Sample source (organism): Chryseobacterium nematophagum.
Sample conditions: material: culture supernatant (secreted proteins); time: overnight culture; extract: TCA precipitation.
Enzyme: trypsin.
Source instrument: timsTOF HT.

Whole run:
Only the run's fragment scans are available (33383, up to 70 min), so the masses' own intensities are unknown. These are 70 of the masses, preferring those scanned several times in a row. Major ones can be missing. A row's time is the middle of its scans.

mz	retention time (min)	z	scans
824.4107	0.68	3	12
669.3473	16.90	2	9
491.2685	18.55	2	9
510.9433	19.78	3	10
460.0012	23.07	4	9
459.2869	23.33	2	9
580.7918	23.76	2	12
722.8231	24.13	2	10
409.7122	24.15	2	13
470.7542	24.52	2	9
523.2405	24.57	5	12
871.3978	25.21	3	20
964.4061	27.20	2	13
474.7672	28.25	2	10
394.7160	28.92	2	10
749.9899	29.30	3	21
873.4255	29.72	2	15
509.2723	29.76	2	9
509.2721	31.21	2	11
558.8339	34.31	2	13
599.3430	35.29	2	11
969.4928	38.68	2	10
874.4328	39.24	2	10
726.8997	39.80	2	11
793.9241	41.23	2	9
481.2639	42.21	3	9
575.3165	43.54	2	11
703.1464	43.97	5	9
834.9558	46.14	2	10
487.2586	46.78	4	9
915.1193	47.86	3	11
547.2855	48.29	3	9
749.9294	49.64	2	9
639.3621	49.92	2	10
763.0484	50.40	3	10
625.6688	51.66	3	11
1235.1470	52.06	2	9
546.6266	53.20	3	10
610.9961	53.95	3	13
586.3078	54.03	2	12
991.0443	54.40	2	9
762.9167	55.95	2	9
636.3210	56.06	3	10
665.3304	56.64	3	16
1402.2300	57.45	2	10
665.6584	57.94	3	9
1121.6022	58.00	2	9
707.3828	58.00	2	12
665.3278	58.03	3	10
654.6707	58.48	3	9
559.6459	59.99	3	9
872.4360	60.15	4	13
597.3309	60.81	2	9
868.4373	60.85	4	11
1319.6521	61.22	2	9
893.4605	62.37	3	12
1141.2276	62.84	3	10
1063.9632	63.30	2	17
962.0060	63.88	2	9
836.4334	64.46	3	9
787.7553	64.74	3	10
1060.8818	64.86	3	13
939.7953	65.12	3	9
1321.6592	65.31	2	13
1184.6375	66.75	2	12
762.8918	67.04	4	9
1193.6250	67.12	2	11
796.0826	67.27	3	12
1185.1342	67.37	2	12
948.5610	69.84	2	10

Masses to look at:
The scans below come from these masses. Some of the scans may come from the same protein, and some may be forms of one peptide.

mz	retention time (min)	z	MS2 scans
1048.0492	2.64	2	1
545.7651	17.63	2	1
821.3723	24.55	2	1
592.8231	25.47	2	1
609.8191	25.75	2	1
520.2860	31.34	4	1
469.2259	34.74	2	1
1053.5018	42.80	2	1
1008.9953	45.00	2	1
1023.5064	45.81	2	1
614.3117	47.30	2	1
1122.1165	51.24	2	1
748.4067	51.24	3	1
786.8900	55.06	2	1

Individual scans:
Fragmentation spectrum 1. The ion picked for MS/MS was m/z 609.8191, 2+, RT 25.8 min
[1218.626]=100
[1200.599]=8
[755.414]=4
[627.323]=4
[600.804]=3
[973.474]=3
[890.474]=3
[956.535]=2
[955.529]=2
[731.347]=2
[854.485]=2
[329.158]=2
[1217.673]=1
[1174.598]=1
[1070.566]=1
Interpretation: RGDGPTFIEAR [high, 90%]
Interpreted peaks: 329.158 = b3, 600.804 = p-H2O++, 731.347 = b7, 890.474 = y8, 973.474 = b9, 1218.626 = p

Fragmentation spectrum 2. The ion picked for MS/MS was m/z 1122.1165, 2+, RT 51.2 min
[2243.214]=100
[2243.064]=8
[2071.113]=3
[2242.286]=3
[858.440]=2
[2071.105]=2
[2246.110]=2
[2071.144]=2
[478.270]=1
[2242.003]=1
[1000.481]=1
Interpretation: ATPVFENVKPMLSTPLEITR [low, 60%]
Interpreted peaks: 858.440 = b8, 2071.113 = y18, 2243.214 = p

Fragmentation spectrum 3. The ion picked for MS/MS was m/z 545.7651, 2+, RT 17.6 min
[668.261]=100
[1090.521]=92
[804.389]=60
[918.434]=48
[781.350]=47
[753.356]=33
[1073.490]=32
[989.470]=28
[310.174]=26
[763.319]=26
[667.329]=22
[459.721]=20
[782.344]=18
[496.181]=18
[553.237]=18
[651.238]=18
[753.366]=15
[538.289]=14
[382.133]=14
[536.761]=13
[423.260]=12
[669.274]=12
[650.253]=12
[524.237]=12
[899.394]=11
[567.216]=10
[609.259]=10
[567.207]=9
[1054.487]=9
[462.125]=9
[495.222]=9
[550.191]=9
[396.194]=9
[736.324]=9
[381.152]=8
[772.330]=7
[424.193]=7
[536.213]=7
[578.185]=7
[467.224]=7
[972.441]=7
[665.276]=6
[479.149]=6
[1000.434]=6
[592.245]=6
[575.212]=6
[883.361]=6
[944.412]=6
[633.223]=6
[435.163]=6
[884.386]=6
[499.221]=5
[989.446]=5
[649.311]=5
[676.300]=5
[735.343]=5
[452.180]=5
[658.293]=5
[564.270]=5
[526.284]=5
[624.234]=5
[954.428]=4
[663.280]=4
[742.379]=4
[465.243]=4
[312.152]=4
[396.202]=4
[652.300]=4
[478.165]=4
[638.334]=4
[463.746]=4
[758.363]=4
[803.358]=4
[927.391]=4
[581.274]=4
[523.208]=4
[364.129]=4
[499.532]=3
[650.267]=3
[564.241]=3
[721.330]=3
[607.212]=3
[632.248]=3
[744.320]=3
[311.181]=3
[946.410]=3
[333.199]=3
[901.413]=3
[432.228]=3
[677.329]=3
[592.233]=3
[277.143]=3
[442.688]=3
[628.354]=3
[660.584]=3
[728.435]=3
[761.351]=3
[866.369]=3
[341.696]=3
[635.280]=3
Interpretation: TANHEDIYK [very high, 99%]
Interpreted peaks: 310.174 = y2, 381.152 = NHE internal, 382.133 = HED internal, 396.202 = a4, 423.260 = y3, 424.193 = b4, 459.721 = y7++, 495.222 = HEDI internal, 496.181 = NHED internal, 536.213 = b5-NH3, 536.761 = p-H2O++, 538.289 = y4, 553.237 = b5, 649.311 = y5-H2O, 650.253 = b6-H2O, 651.238 = b6-NH3, 667.329 = y5, 668.261 = b6, 753.356 = a7, 781.350 = b7, 804.389 = y6, 901.413 = y7-NH3, 918.434 = y7, 927.391 = b8-NH3, 944.412 = b8, 972.441 = y8-NH3, 989.470 = y8, 1090.521 = p

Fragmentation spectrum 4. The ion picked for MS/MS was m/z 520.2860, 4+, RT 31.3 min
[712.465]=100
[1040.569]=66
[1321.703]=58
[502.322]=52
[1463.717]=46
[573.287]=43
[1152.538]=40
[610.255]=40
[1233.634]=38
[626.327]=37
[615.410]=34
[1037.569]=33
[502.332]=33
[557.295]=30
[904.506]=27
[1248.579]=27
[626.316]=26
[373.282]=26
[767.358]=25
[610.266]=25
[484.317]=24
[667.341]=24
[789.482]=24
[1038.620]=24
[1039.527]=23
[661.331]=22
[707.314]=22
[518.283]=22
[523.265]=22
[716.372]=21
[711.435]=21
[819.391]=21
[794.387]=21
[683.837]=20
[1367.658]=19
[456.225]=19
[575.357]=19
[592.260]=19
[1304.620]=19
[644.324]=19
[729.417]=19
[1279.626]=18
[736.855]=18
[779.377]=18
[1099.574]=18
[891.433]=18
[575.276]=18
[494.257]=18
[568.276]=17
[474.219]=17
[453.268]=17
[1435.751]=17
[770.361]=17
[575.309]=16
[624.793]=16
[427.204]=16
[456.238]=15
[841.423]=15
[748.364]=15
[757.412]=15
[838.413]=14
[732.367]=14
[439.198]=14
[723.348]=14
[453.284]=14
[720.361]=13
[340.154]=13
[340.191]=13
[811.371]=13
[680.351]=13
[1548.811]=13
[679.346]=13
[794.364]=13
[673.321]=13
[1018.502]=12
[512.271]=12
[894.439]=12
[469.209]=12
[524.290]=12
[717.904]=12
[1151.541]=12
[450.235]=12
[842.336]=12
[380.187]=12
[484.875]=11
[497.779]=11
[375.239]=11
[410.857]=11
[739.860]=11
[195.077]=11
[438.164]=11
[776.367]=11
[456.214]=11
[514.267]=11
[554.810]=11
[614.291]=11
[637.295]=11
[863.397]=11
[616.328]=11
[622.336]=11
Interpretation: SKEEVAIHKNDDPIELIK [very high, 99%]
Interpreted peaks: 373.282 = y3, 453.268 = PIEL internal, 456.214 = b4-H2O, 456.225 = b12+++, 474.219 = b4, 484.317 = y4-H2O, 502.322 = y4, 573.287 = b5, 615.410 = y5, 616.328 = a6, 626.316 = b11++, 644.324 = b6, 683.837 = b12++, 712.465 = y6, 717.904 = y12++, 723.348 = b13-H2O++, 729.417 = a7, 732.367 = b13++, 757.412 = b7, 1039.527 = y9-NH3, 1233.634 = b11-H2O, 1321.703 = y11, 1463.717 = b13

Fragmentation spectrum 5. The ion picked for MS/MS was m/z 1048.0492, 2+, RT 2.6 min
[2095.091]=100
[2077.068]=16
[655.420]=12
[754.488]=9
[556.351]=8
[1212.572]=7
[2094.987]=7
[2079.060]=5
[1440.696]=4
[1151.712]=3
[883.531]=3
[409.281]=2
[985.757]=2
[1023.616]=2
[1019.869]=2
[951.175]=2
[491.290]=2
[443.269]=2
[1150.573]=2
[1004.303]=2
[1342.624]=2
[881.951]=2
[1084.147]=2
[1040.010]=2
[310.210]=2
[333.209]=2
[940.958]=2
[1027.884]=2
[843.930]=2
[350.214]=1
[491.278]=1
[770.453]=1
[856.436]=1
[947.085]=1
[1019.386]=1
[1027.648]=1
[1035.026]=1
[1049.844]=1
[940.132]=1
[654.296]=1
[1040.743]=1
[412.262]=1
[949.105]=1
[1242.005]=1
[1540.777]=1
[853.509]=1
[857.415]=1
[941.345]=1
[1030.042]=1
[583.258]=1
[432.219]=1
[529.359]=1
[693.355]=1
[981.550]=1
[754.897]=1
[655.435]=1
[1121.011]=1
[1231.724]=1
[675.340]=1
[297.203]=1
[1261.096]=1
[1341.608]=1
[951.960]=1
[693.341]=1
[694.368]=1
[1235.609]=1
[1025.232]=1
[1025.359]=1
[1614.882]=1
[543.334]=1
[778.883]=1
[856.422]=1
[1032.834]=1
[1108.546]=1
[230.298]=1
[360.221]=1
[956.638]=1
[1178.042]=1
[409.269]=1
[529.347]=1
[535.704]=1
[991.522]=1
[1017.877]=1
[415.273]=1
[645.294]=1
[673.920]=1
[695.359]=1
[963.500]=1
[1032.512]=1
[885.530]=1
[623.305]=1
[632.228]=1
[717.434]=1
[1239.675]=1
Interpretation: LPVVFVVENNQYAMGTSVK [very high, 99%]
Interpreted peaks: 310.210 = b3, 333.209 = y3, 409.281 = b4, 491.278 = y5, 556.351 = b5, 655.420 = b6, 675.340 = y7-H2O, 693.355 = y7, 754.488 = b7, 856.422 = y8, 883.531 = b8, 991.522 = y18++, 1212.572 = y11, 1239.675 = b11, 1341.608 = y12, 1440.696 = y13, 2095.091 = p

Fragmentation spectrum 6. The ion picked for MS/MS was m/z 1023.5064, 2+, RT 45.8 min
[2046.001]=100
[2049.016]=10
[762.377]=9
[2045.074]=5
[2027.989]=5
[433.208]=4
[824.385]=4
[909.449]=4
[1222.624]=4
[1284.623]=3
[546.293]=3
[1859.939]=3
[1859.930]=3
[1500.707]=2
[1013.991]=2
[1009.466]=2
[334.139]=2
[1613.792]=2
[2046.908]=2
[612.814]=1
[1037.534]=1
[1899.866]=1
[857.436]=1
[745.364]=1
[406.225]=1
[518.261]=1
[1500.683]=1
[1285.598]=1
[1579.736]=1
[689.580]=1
Interpretation: ADFVLYDGQKFPFENQK [very high, 99%]
Interpreted peaks: 334.139 = b3, 433.208 = b4, 518.261 = y4, 546.293 = b5, 745.364 = y6-NH3, 762.377 = y6, 824.385 = b7, 909.449 = y7, 1009.466 = b9, 1037.534 = y8, 1222.624 = y10, 1284.623 = b11, 1500.707 = y12, 1613.792 = y13, 1859.930 = y15, 1899.866 = b16, 2046.001 = p

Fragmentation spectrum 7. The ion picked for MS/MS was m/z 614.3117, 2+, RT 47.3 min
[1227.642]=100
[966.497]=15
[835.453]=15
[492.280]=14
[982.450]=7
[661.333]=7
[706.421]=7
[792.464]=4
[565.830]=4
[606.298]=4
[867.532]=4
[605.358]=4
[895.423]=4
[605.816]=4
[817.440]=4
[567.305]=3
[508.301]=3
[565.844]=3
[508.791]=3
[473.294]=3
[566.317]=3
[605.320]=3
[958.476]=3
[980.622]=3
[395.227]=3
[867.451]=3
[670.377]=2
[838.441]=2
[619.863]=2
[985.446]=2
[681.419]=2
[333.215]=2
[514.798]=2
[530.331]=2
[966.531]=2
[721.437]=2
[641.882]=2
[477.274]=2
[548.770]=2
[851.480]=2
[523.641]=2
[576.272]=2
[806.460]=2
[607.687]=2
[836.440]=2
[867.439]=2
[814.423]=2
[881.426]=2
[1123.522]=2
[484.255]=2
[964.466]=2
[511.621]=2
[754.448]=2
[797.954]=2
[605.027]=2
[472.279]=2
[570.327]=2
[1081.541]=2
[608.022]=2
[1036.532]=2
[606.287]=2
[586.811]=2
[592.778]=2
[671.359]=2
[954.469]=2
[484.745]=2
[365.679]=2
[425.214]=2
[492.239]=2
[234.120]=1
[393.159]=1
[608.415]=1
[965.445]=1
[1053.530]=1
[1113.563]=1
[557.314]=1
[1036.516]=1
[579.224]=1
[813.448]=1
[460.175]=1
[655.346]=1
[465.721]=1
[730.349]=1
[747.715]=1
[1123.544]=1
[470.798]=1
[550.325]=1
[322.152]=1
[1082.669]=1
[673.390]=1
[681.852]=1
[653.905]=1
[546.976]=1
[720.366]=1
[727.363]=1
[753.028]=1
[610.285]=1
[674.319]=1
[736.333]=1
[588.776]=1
Interpretation: NFMETLPFTK [very high, 99%]
Interpreted peaks: 234.120 = a2, 393.159 = b3, 395.227 = y3, 492.280 = y4, 548.770 = y9-NH3++, 605.358 = y5, 706.421 = y6, 736.333 = b6, 817.440 = y7-H2O, 835.453 = y7, 966.497 = y8, 1113.563 = y9

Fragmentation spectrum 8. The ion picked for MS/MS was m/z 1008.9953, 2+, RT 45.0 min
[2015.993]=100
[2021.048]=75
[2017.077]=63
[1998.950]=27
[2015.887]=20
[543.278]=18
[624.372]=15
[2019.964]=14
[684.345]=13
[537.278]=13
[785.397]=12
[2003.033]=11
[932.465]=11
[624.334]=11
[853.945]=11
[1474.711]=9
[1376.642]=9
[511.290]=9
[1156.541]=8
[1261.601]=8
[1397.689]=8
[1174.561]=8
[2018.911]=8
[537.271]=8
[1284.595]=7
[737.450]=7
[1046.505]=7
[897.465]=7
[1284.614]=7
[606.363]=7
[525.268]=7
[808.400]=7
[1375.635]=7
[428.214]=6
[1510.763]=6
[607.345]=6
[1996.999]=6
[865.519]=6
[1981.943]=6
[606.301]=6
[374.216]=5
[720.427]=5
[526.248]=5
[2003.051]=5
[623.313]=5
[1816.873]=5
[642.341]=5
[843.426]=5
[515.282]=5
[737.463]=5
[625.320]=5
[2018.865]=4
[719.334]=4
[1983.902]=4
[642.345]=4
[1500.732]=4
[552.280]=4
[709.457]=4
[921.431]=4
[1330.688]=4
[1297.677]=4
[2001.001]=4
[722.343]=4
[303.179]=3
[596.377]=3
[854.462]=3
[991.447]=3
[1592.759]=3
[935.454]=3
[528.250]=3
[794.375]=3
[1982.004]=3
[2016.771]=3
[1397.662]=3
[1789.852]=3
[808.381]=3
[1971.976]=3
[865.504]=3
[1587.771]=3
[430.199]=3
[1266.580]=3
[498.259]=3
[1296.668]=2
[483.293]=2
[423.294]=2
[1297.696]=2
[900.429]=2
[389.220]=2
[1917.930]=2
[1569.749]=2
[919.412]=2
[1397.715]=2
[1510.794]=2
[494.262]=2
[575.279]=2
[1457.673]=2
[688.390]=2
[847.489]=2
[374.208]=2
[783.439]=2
Interpretation: TVDNLVNSQNFTFYAQR [very high, 99%]
Interpreted peaks: 303.179 = y2, 374.216 = y3, 430.199 = b4, 515.282 = a5, 525.268 = b5-H2O, 526.248 = b5-NH3, 537.278 = y4, 543.278 = b5, 624.334 = b6-H2O, 625.320 = b6-NH3, 642.345 = b6, 684.345 = y5, 785.397 = y6, 843.426 = b8, 900.429 = y15-NH3++, 932.465 = y7, 1046.505 = y8, 1156.541 = y9-H2O, 1174.561 = y9, 1261.601 = y10, 1375.635 = y11, 1376.642 = y11 isotope, 1457.673 = y12-NH3, 1474.711 = y12, 1587.771 = y13, 1816.873 = y15

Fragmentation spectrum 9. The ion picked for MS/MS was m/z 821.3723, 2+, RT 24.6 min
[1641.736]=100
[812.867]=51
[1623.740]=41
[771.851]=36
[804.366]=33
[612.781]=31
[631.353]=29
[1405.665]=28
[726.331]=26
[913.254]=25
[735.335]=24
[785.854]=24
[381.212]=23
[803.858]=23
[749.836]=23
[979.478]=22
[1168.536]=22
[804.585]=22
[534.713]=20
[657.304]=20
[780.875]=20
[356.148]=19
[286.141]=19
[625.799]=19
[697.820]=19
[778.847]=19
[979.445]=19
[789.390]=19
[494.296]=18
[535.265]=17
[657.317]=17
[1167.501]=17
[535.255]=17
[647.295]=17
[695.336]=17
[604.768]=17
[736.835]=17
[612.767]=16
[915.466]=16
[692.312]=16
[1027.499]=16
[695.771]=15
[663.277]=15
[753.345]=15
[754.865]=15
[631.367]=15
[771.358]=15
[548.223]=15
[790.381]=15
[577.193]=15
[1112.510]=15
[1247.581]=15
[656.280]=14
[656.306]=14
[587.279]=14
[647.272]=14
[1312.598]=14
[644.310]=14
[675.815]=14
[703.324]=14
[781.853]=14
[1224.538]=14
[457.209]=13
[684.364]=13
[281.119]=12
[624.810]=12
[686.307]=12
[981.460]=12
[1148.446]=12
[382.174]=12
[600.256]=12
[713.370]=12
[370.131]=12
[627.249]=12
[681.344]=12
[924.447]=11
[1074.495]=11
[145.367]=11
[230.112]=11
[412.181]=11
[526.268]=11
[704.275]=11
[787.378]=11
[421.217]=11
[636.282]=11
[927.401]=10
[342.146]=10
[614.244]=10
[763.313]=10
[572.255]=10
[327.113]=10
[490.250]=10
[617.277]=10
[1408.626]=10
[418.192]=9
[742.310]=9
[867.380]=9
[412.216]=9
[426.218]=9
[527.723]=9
Interpretation: ATGTSGGMGGSM(+15.99)HIFSK [high, 95%]; else ATGTSGGM(+15.99)GGSMHIFSK [very low, 5%]
Interpreted peaks (best match): 230.112 = b3, 381.212 = y3, 418.192 = b5, 457.209 = b6-H2O, 494.296 = y4, 612.781 = y12++, 631.353 = y5, 647.295 = y13-H2O++, 656.306 = y13++, 663.277 = b8, 697.820 = y14-H2O++, 726.331 = y15-H2O++, 735.335 = y15++, 785.854 = y16++, 812.867 = p-NH3++, 915.466 = y9-CH4SO, 979.478 = y9, 1148.446 = b13, 1224.538 = y12, 1247.581 = y13-CH4SO, 1408.626 = b15, 1641.736 = p

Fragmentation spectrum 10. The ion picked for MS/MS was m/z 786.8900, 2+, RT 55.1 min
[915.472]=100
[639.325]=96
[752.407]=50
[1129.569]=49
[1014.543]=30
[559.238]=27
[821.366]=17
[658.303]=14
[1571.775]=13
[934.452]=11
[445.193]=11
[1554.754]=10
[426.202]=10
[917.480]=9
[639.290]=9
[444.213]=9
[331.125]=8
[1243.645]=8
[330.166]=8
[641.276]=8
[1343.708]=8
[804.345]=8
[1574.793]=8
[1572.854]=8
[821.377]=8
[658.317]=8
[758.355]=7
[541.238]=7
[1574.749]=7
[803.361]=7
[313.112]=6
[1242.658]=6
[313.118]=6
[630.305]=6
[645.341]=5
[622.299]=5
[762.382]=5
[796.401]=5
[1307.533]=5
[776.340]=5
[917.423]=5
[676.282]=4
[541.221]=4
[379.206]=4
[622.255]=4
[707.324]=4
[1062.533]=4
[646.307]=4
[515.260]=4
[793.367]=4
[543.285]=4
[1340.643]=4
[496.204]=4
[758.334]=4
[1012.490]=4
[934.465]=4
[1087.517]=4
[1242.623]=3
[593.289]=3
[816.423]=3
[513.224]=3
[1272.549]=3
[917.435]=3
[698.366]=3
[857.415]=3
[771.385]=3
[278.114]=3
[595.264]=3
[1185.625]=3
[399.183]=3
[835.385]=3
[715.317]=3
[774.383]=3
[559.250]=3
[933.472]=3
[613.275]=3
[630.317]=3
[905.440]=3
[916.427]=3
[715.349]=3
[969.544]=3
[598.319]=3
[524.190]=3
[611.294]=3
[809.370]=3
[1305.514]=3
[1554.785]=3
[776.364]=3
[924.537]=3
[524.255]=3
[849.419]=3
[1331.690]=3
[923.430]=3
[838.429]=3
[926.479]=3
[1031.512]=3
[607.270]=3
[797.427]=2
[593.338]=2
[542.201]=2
Interpretation: NDTLDVYLPYFGR [very high, 99%]
Interpreted peaks: 313.112 = b3-H2O, 330.166 = DTL internal, 331.125 = b3, 379.206 = y3, 426.202 = b4-H2O, 444.213 = b4, 445.193 = DTLD internal, 541.221 = b5-H2O, 559.238 = b5, 622.299 = y5-NH3, 639.325 = y5, 641.276 = b6-NH3, 658.303 = b6, 752.407 = y6, 803.361 = b7-H2O, 804.345 = b7-NH3, 821.366 = b7, 915.472 = y7, 917.423 = b8-NH3, 934.452 = b8, 1014.543 = y8, 1031.512 = b9, 1129.569 = y9, 1242.658 = y10, 1343.708 = y11

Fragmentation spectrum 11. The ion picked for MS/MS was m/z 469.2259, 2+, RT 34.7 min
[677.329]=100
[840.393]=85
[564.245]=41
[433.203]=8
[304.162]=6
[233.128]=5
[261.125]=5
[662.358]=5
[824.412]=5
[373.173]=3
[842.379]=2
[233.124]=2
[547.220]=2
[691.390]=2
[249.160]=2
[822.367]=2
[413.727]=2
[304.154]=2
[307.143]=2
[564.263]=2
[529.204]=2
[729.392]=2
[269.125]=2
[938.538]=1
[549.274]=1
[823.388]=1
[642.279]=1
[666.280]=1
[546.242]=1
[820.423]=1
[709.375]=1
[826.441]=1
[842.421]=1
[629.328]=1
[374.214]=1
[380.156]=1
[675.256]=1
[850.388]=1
Interpretation: no confident match

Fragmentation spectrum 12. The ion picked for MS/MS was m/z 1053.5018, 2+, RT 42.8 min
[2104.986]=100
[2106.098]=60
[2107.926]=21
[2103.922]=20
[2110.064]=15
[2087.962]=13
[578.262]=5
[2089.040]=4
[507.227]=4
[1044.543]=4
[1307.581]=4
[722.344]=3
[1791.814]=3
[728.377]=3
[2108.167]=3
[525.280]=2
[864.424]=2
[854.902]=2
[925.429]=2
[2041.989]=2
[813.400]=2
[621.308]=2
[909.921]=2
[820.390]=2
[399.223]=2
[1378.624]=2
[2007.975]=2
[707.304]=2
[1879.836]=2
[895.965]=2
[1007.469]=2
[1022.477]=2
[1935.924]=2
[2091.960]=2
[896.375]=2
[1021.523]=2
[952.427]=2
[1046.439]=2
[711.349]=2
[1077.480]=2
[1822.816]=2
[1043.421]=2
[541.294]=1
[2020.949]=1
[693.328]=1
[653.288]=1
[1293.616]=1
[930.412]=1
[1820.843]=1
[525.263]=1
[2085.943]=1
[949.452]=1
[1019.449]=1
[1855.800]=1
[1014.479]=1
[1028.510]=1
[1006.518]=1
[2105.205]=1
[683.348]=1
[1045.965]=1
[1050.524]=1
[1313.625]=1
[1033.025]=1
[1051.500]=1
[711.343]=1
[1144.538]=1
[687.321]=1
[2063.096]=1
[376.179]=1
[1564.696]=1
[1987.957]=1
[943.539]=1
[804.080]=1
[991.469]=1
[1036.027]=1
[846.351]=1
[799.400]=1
Interpretation: ILSNNWATEQELEAMDNK [high, 90%]
Interpreted peaks: 376.179 = y3, 507.227 = y4, 525.263 = b5-NH3, 578.262 = y5, 707.304 = y6, 711.343 = b6-NH3, 728.377 = b6, 799.400 = b7, 820.390 = y7, 1077.480 = y9, 1307.581 = y11, 1378.624 = y12, 1564.696 = y13, 1879.836 = y16

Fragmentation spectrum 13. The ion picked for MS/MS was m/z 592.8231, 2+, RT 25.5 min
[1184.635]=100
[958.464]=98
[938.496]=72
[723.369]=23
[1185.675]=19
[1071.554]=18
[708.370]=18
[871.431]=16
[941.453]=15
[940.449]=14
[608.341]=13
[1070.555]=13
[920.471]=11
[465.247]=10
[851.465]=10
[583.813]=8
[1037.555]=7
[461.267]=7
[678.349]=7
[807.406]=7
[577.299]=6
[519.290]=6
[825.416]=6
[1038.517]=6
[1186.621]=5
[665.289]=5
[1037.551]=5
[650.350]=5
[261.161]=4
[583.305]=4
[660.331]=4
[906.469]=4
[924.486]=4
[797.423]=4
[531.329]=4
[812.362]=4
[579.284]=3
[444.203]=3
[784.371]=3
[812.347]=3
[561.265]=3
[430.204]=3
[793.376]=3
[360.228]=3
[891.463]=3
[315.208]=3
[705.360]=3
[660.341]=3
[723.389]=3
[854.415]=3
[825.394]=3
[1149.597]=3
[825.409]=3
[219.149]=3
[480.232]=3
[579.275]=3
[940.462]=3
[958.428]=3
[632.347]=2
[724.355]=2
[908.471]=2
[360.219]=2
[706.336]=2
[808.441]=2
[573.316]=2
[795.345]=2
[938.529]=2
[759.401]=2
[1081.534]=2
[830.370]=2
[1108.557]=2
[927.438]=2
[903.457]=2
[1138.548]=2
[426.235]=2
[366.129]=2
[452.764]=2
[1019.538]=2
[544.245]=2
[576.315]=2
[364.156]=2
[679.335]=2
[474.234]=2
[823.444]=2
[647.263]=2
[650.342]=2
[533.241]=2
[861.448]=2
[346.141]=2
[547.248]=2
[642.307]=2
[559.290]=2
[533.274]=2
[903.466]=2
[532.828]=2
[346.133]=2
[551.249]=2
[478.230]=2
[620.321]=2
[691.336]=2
Interpretation: FVSKDFTVNK [very high, 99%]
Interpreted peaks: 219.149 = a2, 360.228 = y3, 426.235 = y7++, 461.267 = y4, 478.230 = SKDF internal, 519.290 = y9++, 559.290 = b5-H2O, 577.299 = b5, 583.813 = p-H2O++, 608.341 = y5, 705.360 = y6-H2O, 706.336 = y6-NH3, 723.369 = y6, 797.423 = a7, 807.406 = b7-H2O, 825.416 = b7, 851.465 = y7, 906.469 = b8-H2O, 924.486 = b8, 938.496 = y8, 1037.555 = y9, 1038.517 = b9, 1184.635 = p

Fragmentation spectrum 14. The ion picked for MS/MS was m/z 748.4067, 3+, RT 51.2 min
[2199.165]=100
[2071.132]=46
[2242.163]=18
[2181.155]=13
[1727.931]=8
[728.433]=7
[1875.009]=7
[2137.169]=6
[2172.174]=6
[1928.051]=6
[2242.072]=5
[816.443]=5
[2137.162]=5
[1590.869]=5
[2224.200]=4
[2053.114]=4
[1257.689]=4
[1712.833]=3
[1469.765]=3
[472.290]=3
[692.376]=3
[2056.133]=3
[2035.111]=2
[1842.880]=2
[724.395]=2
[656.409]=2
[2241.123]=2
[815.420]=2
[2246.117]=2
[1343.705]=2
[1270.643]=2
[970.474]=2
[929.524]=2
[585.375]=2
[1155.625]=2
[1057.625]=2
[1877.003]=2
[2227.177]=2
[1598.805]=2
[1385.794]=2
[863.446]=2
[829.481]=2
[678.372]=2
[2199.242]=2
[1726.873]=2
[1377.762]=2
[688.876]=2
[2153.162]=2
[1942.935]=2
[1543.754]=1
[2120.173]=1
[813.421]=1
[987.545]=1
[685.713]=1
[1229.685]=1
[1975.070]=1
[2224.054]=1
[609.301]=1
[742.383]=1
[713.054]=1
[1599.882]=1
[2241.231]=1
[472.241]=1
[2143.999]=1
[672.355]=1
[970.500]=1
Interpretation: ATPVFENVKPMLSTPLEITR [high, 90%]
Interpreted peaks: 728.433 = y6, 829.481 = y7, 987.545 = y17++, 1257.689 = y11, 1385.794 = y12, 1727.931 = y15, 1875.009 = y16, 2053.114 = y18-H2O, 2071.132 = y18, 2172.174 = y19

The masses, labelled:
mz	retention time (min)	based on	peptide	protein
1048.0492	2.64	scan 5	LPVVFVVENNQYAMGTSVK	pdhA
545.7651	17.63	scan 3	TANHEDIYK	pdhA
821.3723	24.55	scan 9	ATGTSGGMGGSM(+15.99)HIFSK (site uncertain)	pdhA
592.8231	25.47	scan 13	FVSKDFTVNK	DUF4251 domain-containing protein (A0A3M7LGF9)
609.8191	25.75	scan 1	RGDGPTFIEAR	pdhA
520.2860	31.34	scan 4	SKEEVAIHKNDDPIELIK	pdhA
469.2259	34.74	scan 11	unassigned	-
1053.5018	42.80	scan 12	ILSNNWATEQELEAMDNK	pdhA
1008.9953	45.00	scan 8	TVDNLVNSQNFTFYAQR	DUF4251 domain-containing protein (A0A3M7LGF9)
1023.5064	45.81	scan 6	ADFVLYDGQKFPFENQK	Class I SAM-dependent methyltransferase (A0A3M7L938)
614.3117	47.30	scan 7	NFMETLPFTK	Class I SAM-dependent methyltransferase (A0A3M7L938)
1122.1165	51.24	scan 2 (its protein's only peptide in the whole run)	ATPVFENVKPMLSTPLEITR (uncertain)	Uncharacterized protein (A0A3M7L6B9), if the peptide is right (rests on one peptide)
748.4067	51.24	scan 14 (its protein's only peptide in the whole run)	ATPVFENVKPMLSTPLEITR	Uncharacterized protein (A0A3M7L6B9) (rests on one peptide)
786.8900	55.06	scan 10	NDTLDVYLPYFGR	DUF4251 domain-containing protein (A0A3M7LGF9)

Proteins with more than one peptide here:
- Scans 1, 3, 4, 5, 9 and 12: 6 peptides of Pyruvate dehydrogenase E1 component subunit alpha (pdhA, A0A3M7LD74). These scans cover residues 91-107, 167-185, 187-195, 228-238, 255-272 and 275-292 of its 333 residues.
- Scans 6 and 7: 2 peptides of Class I SAM-dependent methyltransferase (D1632_13120, A0A3M7L938). These scans cover residues 100-116 and 157-166 of its 218 residues.
- Scans 8, 10 and 13: 3 peptides of DUF4251 domain-containing protein (D1632_01165, A0A3M7LGF9). These scans cover residues 30-46, 82-94 and 110-119 of its 179 residues.